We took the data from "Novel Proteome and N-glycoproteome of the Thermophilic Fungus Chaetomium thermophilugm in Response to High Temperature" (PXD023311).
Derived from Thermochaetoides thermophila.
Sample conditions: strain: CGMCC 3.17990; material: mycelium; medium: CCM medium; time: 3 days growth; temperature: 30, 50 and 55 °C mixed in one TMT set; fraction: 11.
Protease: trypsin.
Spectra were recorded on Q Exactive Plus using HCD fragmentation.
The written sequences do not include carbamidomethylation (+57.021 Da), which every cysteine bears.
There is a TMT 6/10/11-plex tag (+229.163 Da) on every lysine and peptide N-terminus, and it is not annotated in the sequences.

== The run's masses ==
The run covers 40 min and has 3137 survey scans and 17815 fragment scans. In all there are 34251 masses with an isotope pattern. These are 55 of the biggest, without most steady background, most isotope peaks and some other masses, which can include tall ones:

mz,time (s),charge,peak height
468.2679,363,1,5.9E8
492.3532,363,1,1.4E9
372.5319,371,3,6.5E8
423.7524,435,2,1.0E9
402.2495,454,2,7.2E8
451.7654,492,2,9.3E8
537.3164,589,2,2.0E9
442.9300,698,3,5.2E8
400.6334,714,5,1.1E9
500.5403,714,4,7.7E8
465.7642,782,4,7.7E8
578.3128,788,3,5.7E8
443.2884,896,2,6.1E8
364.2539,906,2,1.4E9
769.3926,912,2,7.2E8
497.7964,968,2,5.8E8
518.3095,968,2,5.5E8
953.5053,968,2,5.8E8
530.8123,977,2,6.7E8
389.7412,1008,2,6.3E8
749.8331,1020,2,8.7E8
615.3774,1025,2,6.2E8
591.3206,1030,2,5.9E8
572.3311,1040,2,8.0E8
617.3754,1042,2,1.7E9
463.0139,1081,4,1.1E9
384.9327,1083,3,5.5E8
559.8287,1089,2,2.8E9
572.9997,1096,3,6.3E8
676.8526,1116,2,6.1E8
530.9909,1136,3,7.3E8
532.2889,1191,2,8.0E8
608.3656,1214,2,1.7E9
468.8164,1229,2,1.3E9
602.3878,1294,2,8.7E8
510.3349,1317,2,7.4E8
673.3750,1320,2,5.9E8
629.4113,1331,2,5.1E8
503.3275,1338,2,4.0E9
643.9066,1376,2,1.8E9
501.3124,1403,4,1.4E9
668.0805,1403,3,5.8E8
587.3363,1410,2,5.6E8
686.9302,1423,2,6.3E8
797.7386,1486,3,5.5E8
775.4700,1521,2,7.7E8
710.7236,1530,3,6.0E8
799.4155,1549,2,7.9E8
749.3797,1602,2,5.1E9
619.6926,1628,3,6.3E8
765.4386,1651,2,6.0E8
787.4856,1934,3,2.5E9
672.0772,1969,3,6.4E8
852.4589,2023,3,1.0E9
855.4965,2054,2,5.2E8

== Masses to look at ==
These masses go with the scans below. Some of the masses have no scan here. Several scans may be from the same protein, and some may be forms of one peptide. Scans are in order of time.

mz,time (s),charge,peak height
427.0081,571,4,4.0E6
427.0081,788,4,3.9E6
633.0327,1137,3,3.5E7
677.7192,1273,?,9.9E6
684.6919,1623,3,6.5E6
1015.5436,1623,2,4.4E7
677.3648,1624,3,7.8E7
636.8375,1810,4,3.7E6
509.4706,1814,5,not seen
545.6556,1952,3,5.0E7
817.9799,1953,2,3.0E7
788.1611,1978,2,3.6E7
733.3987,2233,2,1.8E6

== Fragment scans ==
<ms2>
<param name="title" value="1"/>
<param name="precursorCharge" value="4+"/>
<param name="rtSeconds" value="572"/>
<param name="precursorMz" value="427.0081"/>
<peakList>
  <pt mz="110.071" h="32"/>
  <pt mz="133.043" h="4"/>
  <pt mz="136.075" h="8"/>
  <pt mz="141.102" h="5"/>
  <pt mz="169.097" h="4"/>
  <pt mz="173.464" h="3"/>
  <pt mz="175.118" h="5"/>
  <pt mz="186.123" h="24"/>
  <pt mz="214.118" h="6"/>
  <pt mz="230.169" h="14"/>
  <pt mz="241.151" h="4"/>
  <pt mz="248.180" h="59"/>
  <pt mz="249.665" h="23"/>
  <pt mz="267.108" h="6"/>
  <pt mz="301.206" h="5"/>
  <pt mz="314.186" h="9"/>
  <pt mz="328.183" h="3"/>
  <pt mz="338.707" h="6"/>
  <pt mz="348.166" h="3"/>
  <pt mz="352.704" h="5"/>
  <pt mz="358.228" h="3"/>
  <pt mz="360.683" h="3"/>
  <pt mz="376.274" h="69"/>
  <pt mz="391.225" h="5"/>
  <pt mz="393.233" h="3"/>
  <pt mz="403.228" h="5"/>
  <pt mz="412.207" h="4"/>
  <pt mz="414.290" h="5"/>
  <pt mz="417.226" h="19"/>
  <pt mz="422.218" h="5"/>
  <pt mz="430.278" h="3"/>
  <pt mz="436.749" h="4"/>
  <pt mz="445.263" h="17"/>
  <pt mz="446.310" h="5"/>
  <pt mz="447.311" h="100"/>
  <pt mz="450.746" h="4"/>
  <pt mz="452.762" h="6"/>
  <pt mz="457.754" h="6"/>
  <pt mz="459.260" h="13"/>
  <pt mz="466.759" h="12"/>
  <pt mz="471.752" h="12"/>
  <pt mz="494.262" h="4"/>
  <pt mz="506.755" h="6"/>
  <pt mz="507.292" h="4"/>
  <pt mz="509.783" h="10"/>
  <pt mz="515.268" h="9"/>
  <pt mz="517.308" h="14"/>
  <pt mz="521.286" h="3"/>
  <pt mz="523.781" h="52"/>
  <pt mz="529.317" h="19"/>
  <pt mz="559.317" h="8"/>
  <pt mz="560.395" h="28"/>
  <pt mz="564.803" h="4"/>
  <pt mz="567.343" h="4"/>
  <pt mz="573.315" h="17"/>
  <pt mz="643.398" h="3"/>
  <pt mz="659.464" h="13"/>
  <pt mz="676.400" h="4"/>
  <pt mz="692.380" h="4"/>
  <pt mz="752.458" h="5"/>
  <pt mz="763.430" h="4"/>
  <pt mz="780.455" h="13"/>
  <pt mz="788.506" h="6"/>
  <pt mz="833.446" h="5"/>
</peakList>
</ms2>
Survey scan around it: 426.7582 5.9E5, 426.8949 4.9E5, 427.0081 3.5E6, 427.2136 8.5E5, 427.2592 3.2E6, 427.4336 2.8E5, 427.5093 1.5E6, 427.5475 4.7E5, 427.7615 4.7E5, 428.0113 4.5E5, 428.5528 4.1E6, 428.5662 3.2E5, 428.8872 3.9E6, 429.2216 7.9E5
Call: NVLSHHEVLAK
P(correct): 99%
Fragment ions: {"immonium H": 110.07, "whole tag": 230.17, "int(HE)": 267.11, "y1": 376.27, "y2": 447.31, "b6-NH3^2": 450.75, "b6^2": 459.26, "b7-NH3^2": 515.27, "b7^2": 523.78, "y3": 560.40, "b8-NH3^2": 564.80, "b8^2": 573.32, "b4": 643.40, "y4": 659.46, "a5": 752.46, "b5-NH3": 763.43, "b5": 780.46, "y5": 788.51}

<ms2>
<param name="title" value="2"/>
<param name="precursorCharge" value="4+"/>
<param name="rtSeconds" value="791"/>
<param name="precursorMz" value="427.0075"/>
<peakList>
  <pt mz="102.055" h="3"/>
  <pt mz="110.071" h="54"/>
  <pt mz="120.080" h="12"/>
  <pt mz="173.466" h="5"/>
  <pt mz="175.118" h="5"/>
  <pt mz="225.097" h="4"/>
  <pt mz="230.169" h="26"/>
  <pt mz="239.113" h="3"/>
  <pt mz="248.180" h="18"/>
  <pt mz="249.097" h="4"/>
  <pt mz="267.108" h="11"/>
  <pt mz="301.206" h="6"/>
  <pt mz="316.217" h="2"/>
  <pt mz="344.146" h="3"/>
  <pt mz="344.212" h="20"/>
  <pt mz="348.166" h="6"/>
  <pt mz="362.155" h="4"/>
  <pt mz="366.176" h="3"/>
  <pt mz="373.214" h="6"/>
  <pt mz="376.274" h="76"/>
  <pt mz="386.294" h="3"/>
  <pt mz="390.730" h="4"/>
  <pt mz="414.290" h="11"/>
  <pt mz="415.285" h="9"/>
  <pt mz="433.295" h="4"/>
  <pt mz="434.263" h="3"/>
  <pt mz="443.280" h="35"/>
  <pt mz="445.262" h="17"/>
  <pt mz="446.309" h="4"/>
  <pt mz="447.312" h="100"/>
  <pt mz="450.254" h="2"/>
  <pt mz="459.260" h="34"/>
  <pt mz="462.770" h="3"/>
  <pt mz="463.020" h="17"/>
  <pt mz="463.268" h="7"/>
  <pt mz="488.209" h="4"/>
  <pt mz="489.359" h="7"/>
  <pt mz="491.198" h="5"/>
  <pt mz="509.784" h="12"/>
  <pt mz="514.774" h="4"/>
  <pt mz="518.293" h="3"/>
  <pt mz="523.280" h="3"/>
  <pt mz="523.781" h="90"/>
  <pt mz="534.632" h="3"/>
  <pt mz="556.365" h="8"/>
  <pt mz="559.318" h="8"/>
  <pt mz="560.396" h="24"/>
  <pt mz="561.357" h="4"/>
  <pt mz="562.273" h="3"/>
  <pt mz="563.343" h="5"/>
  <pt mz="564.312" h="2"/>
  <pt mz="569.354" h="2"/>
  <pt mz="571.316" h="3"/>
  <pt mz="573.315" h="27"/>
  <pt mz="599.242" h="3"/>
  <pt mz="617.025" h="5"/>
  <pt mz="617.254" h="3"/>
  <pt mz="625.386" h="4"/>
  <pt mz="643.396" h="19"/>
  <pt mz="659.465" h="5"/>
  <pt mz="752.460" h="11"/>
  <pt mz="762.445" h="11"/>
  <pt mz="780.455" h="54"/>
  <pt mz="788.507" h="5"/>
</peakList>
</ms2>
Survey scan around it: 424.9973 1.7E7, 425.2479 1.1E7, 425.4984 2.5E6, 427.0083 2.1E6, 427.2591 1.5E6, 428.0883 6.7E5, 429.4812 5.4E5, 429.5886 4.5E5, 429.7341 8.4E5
Same precursor as scan 1, but 4 min later. The peaks in common include scan 1's b6^2, b7^2, b8^2, y1, y2, y3, y4 and y5.
Call: NVLSHHEVLAK
P(correct): 99%
Fragment ions: {"immonium E": 102.06, "immonium H": 110.07, "int(SH)": 225.10, "whole tag": 230.17, "int(HE-CO)": 239.11, "int(HE-H2O)": 249.10, "int(HE)": 267.11, "a1": 316.22, "int(SHH-H2O)": 344.15, "b1": 344.21, "int(HEV-H2O)": 348.17, "int(SHH)": 362.16, "int(HEV)": 366.18, "y1": 376.27, "b5^2": 390.73, "a2": 415.29, "b2": 443.28, "y2": 447.31, "b6-H2O^2": 450.25, "b6^2": 459.26, "int(SHHE)": 491.20, "b7-H2O^2": 514.77, "b7^2": 523.78, "b3": 556.37, "y3": 560.40, "b8-H2O^2": 564.31, "b8^2": 573.32, "b4-H2O": 625.39, "b4": 643.40, "y4": 659.47, "a5": 752.46, "b5-H2O": 762.45, "b5": 780.46, "y5": 788.51}

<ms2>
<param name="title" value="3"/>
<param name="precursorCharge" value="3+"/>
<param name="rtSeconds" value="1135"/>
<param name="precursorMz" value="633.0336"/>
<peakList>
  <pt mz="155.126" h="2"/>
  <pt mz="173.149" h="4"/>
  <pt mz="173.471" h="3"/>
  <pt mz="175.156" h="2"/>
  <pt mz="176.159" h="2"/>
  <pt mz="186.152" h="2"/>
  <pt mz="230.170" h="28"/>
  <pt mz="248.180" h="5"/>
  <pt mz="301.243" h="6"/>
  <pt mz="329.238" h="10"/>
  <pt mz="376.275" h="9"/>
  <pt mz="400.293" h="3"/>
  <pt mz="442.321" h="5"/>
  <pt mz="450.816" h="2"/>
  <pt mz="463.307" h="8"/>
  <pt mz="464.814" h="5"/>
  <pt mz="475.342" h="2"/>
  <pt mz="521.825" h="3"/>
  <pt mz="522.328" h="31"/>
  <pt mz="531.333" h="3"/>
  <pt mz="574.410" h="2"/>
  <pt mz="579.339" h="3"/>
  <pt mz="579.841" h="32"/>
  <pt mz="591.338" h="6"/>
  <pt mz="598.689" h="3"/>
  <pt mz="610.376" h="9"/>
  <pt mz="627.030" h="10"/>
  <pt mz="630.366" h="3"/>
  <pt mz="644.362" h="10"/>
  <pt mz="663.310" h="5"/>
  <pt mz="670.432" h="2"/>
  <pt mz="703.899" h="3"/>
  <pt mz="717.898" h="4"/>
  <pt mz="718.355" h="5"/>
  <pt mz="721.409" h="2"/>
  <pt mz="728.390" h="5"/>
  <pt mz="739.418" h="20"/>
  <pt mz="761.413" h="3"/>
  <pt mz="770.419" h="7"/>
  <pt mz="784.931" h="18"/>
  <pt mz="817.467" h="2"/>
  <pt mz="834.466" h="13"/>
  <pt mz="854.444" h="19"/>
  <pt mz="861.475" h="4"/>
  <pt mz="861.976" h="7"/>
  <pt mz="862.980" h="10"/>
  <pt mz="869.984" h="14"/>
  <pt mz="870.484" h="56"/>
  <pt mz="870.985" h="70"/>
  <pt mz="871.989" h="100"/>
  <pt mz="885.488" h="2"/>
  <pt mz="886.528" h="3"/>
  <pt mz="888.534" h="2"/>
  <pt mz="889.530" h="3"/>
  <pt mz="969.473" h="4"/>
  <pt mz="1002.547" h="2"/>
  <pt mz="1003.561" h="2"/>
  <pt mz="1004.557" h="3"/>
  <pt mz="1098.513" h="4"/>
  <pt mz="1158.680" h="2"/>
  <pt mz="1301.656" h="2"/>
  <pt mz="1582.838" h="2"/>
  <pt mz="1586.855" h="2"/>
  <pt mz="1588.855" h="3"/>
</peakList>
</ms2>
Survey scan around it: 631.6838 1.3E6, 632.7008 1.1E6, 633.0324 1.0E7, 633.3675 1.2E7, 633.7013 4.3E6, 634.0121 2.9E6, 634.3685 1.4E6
Call: VLKEDDEFSK
P(correct): 99%
Fragment ions: {"whole tag": 230.17, "a1": 301.24, "b1": 329.24, "y1": 376.28, "b3^2": 400.29, "b2": 442.32, "y2": 463.31, "b4^2": 464.81, "b5^2": 522.33, "b6^2": 579.84, "y3": 610.38, "p-H2O^3": 627.03, "b7^2": 644.36, "b8^2": 717.90, "y4-H2O": 721.41, "y8^2": 728.39, "y4": 739.42, "b9^2": 761.41, "y9^2": 784.93, "y5": 854.44, "y6": 969.47, "y7": 1098.51, "b6": 1158.68}

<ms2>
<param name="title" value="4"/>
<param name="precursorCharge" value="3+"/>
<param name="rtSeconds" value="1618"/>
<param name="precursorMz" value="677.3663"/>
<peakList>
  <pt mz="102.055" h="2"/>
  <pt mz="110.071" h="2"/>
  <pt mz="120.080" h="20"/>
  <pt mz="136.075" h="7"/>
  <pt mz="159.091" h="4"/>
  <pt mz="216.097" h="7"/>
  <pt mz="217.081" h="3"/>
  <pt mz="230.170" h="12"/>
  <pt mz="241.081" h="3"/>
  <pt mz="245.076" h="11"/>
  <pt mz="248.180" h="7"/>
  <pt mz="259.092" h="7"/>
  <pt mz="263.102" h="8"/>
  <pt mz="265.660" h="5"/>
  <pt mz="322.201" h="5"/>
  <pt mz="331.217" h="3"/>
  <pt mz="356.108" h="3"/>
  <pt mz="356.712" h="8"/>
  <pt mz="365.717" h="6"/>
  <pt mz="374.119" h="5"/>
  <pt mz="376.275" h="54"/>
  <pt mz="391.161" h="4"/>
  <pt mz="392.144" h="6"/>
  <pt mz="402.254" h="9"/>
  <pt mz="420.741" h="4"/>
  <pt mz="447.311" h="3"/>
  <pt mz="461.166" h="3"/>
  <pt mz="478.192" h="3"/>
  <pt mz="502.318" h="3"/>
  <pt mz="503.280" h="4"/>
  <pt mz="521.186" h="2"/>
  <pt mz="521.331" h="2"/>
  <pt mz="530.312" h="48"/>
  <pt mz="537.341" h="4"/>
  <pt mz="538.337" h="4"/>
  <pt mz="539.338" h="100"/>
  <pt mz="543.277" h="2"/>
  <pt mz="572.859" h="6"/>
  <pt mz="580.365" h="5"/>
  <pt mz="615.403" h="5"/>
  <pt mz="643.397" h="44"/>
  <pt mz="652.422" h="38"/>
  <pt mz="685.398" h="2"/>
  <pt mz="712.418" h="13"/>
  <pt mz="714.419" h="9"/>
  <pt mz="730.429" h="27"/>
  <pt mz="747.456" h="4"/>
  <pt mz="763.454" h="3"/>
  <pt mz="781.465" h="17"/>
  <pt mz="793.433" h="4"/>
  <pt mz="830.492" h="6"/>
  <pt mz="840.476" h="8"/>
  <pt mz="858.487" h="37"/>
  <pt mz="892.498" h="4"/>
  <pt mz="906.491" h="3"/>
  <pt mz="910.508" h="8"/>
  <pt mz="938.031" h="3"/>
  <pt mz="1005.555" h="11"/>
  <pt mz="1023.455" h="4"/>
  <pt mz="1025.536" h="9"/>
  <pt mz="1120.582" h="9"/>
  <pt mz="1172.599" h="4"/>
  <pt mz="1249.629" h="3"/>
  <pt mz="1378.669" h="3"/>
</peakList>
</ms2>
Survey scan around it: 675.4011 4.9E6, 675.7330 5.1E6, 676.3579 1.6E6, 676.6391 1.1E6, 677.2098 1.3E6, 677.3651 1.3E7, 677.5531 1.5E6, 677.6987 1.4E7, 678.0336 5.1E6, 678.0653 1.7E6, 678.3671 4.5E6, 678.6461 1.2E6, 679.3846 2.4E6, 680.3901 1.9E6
Call: TAQLSQFDEELYK
P(correct): 99%
Fragment ions: {"immonium E": 102.06, "immonium F": 120.08, "immonium Y": 136.08, "int(SQ)": 216.10, "int(DE-CO)": 217.08, "whole tag": 230.17, "int(EE-H2O)": 241.08, "int(DE)": 245.08, "int(EE)": 259.09, "int(FD)": 263.10, "b1": 331.22, "int(DEE-H2O)": 356.11, "int(DEE)": 374.12, "y1": 376.28, "int(QFD)": 391.16, "int(FDE)": 392.14, "b2": 402.25, "int(SQFD)": 478.19, "a3": 502.32, "int(FDEE)": 521.19, "y2-H2O": 521.33, "b3": 530.31, "y2": 539.34, "a4": 615.40, "b4": 643.40, "y3": 652.42, "b5-H2O": 712.42, "b5": 730.43, "y4-H2O": 763.45, "y4": 781.47, "a6": 830.49, "b6-H2O": 840.48, "b6": 858.49, "y5-H2O": 892.50, "y5": 910.51, "b7": 1005.56, "y6": 1025.54, "b8": 1120.58, "y7": 1172.60, "b9": 1249.63, "b10": 1378.67}

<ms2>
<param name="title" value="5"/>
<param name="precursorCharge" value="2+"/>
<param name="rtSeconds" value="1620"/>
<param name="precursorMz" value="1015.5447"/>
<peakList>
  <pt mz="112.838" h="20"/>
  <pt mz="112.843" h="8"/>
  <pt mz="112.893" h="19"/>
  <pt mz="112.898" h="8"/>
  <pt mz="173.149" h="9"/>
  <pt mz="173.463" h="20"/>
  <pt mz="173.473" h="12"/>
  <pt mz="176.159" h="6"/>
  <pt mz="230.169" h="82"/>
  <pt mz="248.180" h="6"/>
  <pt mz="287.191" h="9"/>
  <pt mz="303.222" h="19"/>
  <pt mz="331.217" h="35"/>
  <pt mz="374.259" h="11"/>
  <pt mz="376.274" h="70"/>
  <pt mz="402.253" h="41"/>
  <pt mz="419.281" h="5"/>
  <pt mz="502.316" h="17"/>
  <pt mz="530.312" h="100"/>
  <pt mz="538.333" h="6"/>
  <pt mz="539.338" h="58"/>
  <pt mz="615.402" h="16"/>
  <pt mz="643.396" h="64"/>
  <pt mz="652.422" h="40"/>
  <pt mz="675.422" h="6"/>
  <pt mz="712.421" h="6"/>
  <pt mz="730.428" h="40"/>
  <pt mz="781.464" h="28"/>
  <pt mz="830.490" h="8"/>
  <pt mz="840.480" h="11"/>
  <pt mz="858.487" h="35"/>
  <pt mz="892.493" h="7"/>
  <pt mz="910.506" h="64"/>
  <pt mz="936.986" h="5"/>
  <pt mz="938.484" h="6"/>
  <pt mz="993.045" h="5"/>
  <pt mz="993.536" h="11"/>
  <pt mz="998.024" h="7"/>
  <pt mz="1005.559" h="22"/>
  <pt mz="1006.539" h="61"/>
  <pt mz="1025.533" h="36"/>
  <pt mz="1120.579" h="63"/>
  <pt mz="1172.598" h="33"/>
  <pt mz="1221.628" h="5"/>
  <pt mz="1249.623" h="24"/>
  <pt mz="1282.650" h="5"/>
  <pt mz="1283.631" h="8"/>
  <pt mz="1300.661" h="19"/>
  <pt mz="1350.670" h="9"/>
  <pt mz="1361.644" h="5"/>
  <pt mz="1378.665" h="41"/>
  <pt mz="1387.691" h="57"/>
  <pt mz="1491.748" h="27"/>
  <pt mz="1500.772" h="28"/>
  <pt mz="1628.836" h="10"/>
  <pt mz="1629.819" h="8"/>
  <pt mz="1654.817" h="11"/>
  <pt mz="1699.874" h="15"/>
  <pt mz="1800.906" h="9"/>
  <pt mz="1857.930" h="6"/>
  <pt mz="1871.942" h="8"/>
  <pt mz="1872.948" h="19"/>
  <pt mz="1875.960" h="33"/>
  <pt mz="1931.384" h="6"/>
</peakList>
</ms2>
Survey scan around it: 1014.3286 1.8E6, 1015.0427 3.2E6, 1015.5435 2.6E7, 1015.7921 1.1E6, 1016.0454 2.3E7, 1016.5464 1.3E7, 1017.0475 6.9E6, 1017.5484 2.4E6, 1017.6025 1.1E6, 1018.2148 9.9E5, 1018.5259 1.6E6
Same neutral mass as scan 4, in a different charge state and at about the same time. The peaks in common include that scan's b10, y1, y2, y3, y4, y5, y6 and y7.
Call: TAQLSQFDEELYK
P(correct): 99%
Fragment ions: {"whole tag": 230.17, "a1": 303.22, "b1": 331.22, "a2": 374.26, "y1": 376.27, "b2": 402.25, "a3": 502.32, "b3": 530.31, "y2": 539.34, "a4": 615.40, "b4": 643.40, "y3": 652.42, "b5-H2O": 712.42, "b5": 730.43, "y4": 781.46, "a6": 830.49, "b6-H2O": 840.48, "b6": 858.49, "y5-H2O": 892.49, "y5": 910.51, "b7": 1005.56, "p-H2O^2": 1006.54, "y6": 1025.53, "b8": 1120.58, "y7": 1172.60, "a9": 1221.63, "b9": 1249.62, "y8-H2O": 1282.65, "y8-NH3": 1283.63, "y8": 1300.66, "a10": 1350.67, "b10-NH3": 1361.64, "b10": 1378.67, "y9": 1387.69, "b11": 1491.75, "y10": 1500.77, "y11": 1628.84, "b12": 1654.82, "y12": 1699.87}

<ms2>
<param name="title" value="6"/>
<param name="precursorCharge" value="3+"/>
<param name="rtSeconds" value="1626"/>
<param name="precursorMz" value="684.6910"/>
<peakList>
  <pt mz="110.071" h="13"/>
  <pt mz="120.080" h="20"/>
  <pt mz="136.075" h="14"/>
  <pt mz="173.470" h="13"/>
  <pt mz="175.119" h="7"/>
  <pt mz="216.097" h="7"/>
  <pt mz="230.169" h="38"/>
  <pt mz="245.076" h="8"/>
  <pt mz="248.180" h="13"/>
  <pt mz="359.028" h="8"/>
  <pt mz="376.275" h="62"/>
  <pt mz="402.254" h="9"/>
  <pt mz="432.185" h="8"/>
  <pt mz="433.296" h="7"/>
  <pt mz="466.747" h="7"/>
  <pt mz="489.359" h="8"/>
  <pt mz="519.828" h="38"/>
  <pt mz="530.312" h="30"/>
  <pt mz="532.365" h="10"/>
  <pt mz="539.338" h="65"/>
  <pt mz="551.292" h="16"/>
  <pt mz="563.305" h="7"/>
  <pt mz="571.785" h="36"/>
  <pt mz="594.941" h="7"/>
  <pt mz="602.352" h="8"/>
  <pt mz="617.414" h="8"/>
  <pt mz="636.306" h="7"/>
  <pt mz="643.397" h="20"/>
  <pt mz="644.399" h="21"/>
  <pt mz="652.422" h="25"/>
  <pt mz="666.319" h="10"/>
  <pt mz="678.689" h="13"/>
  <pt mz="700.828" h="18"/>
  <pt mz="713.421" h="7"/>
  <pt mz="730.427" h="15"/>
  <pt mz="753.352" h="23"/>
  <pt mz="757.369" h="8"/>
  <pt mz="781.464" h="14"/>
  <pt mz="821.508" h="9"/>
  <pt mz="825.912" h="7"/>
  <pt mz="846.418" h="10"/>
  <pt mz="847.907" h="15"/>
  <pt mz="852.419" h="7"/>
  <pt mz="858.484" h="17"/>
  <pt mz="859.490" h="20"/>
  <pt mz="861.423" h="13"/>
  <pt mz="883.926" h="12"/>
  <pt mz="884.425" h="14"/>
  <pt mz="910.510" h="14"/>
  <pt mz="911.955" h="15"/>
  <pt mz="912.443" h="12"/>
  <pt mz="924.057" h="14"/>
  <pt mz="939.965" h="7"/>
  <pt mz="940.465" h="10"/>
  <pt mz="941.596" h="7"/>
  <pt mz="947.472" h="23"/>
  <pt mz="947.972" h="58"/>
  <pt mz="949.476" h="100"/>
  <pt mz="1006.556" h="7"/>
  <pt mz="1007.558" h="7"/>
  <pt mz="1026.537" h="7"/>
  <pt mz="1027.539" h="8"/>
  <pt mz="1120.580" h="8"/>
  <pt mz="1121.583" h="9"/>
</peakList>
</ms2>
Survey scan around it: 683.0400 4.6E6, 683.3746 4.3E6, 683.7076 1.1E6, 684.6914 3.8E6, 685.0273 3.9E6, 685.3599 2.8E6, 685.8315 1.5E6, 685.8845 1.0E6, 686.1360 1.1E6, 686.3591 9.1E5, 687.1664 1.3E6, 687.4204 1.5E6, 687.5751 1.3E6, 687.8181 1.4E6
Relative to scan 4, this peptide measures about 21.97 Da heavier. The peaks in common include scan 4's b4, b5, b6, y1, y2, y3, y4 and y5.
Call: TAQLSQFDEELYK with a sodium ion in place of a proton (+21.982 Da); the site is not settled
P(correct): 90%
Fragment ions: {"immonium F": 120.08, "immonium Y": 136.08, "whole tag": 230.17, "y1": 376.28, "b2": 402.25, "b3": 530.31, "y2": 539.34, "b4": 643.40, "y3": 652.42, "p-H2O^3": 678.69, "b5": 730.43, "y4": 781.46, "y11^2": 825.91, "y12-H2O^2": 852.42, "b6": 858.48, "y12^2": 861.42, "y5": 910.51, "p^2": 1026.54}

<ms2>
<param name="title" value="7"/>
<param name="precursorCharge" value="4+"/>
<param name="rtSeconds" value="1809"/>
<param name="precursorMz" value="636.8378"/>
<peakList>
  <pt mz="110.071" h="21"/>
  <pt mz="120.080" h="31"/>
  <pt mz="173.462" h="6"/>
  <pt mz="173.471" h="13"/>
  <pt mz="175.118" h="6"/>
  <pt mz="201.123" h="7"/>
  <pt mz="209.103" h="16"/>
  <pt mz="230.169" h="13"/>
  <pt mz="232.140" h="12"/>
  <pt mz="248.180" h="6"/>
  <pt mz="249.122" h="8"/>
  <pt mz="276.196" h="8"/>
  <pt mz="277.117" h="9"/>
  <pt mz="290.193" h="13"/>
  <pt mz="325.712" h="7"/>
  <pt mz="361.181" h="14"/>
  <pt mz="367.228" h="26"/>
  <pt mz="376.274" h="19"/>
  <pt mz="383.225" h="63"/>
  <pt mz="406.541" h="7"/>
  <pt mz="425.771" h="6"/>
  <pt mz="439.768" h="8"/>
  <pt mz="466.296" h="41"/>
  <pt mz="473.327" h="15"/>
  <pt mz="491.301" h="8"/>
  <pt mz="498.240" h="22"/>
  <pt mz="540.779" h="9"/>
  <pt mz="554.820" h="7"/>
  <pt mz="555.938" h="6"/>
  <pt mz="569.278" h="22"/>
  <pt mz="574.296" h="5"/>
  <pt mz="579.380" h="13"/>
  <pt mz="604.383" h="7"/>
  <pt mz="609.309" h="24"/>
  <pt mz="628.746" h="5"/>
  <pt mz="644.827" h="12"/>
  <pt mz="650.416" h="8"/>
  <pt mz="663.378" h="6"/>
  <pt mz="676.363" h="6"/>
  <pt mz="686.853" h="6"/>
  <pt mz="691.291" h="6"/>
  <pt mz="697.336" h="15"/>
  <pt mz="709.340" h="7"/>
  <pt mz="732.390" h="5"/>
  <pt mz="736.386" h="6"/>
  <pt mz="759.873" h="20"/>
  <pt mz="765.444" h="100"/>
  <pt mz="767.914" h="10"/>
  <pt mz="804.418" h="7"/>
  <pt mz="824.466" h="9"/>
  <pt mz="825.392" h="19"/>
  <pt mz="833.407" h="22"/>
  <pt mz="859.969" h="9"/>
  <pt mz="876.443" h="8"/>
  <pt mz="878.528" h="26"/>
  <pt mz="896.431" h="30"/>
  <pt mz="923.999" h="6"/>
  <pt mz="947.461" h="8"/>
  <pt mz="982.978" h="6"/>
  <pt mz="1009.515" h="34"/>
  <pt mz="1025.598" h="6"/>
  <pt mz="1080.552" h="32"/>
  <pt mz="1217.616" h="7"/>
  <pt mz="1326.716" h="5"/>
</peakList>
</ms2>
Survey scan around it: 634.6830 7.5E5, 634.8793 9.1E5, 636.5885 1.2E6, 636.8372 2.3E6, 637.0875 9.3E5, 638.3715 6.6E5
Call: HVLADIFTEAHALAQQAHEGR via the M+1 peak
P(correct): 99%
Fragment ions: {"immonium H": 110.07, "immonium F": 120.08, "y1": 175.12, "int(AH)": 209.10, "whole tag": 230.17, "y2": 232.14, "int(FT)": 249.12, "b3^2": 290.19, "b4^2": 325.71, "y3": 361.18, "b1": 367.23, "b5^2": 383.23, "y11^3": 406.54, "b6^2": 439.77, "b2": 466.30, "y4": 498.24, "y10^2": 540.78, "b8-H2O^2": 554.82, "y15^3": 555.94, "y5": 569.28, "b3": 579.38, "y11^2": 609.31, "y12^2": 644.83, "b4": 650.42, "y6": 697.34, "b11^2": 732.39, "y14^2": 759.87, "b5": 765.44, "b12^2": 767.91, "y7": 825.39, "y15^2": 833.41, "b14^2": 859.97, "b6": 878.53, "y8": 896.43, "b15^2": 924.00, "y17^2": 947.46, "y18^2": 982.98, "y9": 1009.52, "b7": 1025.60, "y10": 1080.55, "y11": 1217.62, "b10": 1326.72}

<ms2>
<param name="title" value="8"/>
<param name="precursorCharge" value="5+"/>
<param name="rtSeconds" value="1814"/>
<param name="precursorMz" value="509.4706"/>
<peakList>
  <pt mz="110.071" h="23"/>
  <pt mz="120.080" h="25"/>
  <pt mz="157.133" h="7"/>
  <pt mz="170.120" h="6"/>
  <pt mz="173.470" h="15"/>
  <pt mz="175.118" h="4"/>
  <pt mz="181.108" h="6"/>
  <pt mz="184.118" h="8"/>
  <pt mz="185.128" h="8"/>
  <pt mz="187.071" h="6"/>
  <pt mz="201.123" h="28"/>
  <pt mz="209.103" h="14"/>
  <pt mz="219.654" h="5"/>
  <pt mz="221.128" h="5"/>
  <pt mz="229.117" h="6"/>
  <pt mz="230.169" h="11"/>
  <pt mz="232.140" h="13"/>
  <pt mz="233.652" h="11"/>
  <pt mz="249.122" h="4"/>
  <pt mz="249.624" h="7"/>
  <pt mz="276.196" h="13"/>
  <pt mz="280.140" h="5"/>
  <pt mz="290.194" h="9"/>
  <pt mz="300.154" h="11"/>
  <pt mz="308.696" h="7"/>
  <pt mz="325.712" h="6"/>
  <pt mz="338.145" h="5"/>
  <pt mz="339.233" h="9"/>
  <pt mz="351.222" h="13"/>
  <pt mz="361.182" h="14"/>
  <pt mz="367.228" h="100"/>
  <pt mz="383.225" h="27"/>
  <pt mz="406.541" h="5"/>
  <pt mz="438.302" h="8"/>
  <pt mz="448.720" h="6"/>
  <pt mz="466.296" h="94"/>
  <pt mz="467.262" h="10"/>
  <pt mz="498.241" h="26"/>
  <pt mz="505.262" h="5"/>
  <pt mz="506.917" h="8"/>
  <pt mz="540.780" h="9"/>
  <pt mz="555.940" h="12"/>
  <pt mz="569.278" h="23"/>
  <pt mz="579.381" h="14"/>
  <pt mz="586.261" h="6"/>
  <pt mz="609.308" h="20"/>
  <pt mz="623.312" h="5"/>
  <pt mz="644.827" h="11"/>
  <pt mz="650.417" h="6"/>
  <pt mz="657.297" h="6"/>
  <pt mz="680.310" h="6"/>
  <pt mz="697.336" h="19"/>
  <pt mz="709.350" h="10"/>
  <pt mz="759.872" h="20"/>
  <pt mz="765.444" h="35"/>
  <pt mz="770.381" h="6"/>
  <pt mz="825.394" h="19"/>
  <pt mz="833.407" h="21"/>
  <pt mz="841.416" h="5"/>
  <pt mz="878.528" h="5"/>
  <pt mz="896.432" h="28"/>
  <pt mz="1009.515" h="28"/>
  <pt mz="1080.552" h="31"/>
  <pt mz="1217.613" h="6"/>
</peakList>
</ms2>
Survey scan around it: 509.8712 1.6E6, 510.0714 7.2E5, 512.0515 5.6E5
Call: HVLADIFTEAHALAQQAHEGR
P(correct): 99%
Fragment ions: {"immonium H": 110.07, "immonium F": 120.08, "int(LA-CO)": 157.13, "y1": 175.12, "int(AH-CO)": 181.11, "b1^2": 184.12, "int(LA)": 185.13, "int(AD)": 187.07, "int(DI-CO)": 201.12, "int(AH)": 209.10, "int(FT-CO)": 221.13, "int(DI)": 229.12, "whole tag": 230.17, "y2": 232.14, "b2^2": 233.65, "int(FT)": 249.12, "y4^2": 249.62, "int(AHA)": 280.14, "b3^2": 290.19, "int(LAD)": 300.15, "b4^2": 325.71, "int(EAH)": 338.15, "a1": 339.23, "y3": 361.18, "b1": 367.23, "b5^2": 383.23, "y11^3": 406.54, "a2": 438.30, "y8^2": 448.72, "b2": 466.30, "y4": 498.24, "y9^2": 505.26, "y14^3": 506.92, "y10^2": 540.78, "y15^3": 555.94, "y5": 569.28, "b3": 579.38, "y11^2": 609.31, "y12^2": 644.83, "b4": 650.42, "y6-NH3": 680.31, "y6": 697.34, "y13^2": 709.35, "y14^2": 759.87, "b5": 765.44, "y7": 825.39, "y15^2": 833.41, "b6": 878.53, "y8": 896.43, "y9": 1009.52, "y10": 1080.55, "y11": 1217.61}

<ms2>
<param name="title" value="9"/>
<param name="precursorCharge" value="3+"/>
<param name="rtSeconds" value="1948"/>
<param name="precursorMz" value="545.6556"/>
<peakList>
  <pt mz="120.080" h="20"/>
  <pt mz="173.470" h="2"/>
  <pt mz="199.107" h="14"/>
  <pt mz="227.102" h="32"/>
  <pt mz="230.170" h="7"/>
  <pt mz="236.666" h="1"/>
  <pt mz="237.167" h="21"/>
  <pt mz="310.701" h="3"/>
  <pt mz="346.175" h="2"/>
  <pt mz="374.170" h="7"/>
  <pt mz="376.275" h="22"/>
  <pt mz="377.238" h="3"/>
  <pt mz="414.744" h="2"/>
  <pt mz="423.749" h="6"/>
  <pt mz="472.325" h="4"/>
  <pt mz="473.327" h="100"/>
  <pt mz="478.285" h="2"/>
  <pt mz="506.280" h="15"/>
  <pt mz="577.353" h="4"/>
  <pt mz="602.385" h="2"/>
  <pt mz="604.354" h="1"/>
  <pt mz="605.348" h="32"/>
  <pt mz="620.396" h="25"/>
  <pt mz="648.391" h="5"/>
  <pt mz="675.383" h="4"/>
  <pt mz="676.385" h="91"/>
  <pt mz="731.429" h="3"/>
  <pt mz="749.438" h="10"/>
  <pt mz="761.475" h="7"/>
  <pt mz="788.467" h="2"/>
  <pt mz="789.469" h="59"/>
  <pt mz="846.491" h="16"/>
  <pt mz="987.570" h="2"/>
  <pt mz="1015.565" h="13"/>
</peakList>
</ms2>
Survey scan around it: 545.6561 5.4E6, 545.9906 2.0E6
Call: FEVALPEFPK
P(correct): 99%
Fragment ions: {"immonium F": 120.08, "int(PE-CO)": 199.11, "int(PE)": 227.10, "whole tag": 230.17, "y2^2": 237.17, "y3^2": 310.70, "int(PEF)": 374.17, "y1": 376.28, "b1": 377.24, "y5-H2O^2": 414.74, "y5^2": 423.75, "y2": 473.33, "a2": 478.29, "b2": 506.28, "a3": 577.35, "y3-H2O": 602.39, "b3": 605.35, "y3": 620.40, "a4": 648.39, "b4": 676.39, "y4-H2O": 731.43, "y4": 749.44, "a5": 761.48, "b5": 789.47, "y5": 846.49, "a7": 987.57, "b7": 1015.57}

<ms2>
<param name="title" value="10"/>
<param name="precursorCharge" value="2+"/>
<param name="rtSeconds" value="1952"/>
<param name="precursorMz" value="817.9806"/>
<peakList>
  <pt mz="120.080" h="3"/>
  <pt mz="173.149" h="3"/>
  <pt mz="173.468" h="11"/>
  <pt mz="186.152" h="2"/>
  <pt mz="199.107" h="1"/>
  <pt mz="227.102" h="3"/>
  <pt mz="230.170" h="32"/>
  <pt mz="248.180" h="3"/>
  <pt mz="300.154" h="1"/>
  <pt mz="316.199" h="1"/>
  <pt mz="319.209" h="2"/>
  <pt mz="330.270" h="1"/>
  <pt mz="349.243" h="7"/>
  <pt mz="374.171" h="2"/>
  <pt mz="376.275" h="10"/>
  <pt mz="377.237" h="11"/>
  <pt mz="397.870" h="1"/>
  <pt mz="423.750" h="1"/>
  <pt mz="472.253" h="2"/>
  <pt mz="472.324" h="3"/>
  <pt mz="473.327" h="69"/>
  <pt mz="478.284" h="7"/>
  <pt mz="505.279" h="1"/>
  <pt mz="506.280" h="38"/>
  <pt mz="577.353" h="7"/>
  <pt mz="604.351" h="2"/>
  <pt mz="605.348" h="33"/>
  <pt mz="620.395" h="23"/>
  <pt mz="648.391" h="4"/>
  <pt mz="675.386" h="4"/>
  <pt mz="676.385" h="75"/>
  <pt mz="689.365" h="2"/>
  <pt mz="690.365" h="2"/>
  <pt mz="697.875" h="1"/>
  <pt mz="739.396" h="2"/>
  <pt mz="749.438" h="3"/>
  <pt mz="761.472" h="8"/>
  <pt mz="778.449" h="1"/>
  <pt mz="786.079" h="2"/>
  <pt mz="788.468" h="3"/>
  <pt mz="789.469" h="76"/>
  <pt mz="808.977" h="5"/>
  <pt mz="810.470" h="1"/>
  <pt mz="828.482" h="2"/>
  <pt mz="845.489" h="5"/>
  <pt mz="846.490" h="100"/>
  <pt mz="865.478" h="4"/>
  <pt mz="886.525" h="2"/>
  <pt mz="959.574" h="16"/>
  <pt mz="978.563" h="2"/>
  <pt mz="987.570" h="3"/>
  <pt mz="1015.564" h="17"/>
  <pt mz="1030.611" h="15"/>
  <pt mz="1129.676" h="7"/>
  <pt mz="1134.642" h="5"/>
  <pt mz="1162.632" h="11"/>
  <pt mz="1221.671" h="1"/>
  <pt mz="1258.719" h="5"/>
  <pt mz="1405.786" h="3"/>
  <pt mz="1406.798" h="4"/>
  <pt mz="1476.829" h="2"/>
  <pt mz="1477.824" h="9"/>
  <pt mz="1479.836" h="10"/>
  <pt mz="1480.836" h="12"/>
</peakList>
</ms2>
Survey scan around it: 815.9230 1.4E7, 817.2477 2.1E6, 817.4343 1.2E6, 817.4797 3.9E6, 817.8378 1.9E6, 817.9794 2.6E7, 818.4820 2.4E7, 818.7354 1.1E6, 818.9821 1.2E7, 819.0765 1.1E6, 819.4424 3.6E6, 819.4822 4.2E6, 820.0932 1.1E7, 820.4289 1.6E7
Same neutral mass as scan 9, in a different charge state and at about the same time. Shared peaks include that scan's b5, b7, y1, y2, y3, y4, y5 and y5^2.
Call: FEVALPEFPK
P(correct): 99%
Fragment ions: {"immonium F": 120.08, "int(PE-CO)": 199.11, "int(PE)": 227.10, "whole tag": 230.17, "int(EVA)": 300.15, "a1": 349.24, "int(PEF)": 374.17, "y1": 376.28, "b1": 377.24, "y5^2": 423.75, "y2": 473.33, "a2": 478.28, "b2": 506.28, "a3": 577.35, "b3": 605.35, "y3": 620.40, "a4": 648.39, "b4": 676.39, "y4": 749.44, "a5": 761.47, "b5": 789.47, "p-H2O^2": 808.98, "y5-H2O": 828.48, "y5": 846.49, "b6": 886.53, "y6": 959.57, "a7": 987.57, "b7": 1015.56, "y7": 1030.61, "y8": 1129.68, "a8": 1134.64, "b8": 1162.63, "y9": 1258.72}

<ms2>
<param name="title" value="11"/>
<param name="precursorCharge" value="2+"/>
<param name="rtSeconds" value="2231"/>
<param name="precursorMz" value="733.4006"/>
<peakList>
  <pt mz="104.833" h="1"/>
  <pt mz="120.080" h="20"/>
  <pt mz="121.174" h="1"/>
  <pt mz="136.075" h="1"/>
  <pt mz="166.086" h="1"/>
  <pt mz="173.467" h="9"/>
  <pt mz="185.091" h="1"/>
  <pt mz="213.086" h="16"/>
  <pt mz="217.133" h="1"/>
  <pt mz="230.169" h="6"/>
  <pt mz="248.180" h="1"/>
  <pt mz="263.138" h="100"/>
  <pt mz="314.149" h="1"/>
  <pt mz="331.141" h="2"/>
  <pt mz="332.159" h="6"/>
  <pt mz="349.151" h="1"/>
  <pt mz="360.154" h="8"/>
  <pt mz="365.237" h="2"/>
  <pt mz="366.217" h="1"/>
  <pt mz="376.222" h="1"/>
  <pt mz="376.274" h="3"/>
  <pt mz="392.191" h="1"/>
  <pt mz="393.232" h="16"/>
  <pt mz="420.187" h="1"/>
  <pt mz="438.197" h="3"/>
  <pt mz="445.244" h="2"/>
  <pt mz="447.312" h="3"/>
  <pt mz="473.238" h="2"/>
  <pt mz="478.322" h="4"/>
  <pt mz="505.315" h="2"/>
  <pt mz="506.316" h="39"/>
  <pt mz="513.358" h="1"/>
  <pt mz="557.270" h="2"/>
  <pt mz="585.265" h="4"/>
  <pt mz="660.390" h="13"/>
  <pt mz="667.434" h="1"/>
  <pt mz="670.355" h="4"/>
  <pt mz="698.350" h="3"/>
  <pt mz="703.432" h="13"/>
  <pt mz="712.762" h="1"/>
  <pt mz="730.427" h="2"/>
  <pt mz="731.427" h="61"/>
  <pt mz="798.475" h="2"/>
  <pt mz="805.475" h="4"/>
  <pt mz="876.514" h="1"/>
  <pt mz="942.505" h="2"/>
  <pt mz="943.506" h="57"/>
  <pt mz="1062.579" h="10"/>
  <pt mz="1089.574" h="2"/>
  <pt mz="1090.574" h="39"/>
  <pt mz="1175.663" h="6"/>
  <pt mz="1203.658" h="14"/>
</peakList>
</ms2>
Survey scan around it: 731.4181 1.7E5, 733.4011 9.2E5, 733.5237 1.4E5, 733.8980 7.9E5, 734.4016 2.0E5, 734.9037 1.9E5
Call: YLPGAPDFIPF
P(correct): 99%
Fragment ions: {"immonium F": 120.08, "immonium Y": 136.08, "y1": 166.09, "int(PD-CO)": 185.09, "int(PD)": 213.09, "whole tag": 230.17, "y2": 263.14, "int(PDF)": 360.15, "a1": 365.24, "y3": 376.22, "b1": 393.23, "int(PGAPD)": 438.20, "int(PDFI)": 473.24, "a2": 478.32, "b2": 506.32, "int(PGAPDF)": 585.27, "b4": 660.39, "a5": 703.43, "b5": 731.43, "b7": 943.51, "a8": 1062.58, "b8": 1090.57, "a9": 1175.66, "b9": 1203.66}

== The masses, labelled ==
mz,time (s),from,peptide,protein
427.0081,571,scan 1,NVLSHHEVLAK,serine--tRNA ligase (G0S7G2)
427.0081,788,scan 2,NVLSHHEVLAK,serine--tRNA ligase (G0S7G2)
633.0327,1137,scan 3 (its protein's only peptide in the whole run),VLKEDDEFSK,Initiation factor 2 beta-like protein (G0SDC3) (rests on one peptide)
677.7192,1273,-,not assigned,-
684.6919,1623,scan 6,TAQLSQFDEELYK with a sodium ion in place of a proton (+21.982 Da) (unlocalised),serine--tRNA ligase (G0S7G2)
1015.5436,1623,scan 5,TAQLSQFDEELYK,serine--tRNA ligase (G0S7G2)
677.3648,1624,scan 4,TAQLSQFDEELYK,serine--tRNA ligase (G0S7G2)
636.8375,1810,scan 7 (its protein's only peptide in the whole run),HVLADIFTEAHALAQQAHEGR via the M+1 peak,Putative mitochondrial chaperone protein (G0SC96) (rests on one peptide)
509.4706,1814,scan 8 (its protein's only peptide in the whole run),HVLADIFTEAHALAQQAHEGR,Putative mitochondrial chaperone protein (G0SC96) (rests on one peptide)
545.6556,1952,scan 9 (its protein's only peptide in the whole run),FEVALPEFPK,ATP-dependent RNA helicase SUB2 (G0S189) (rests on one peptide)
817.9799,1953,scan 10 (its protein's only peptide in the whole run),FEVALPEFPK,ATP-dependent RNA helicase SUB2 (G0S189) (rests on one peptide)
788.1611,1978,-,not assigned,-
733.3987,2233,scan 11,YLPGAPDFIPF,serine--tRNA ligase (G0S7G2)

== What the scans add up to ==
- Scans 1, 2, 4, 5, 6 and 11: 3 peptides of serine--tRNA ligase (CTHT_0028030, G0S7G2, Chaetomium thermophilum). These scans cover residues 132-142, 203-215 and 414-424 of its 439 residues.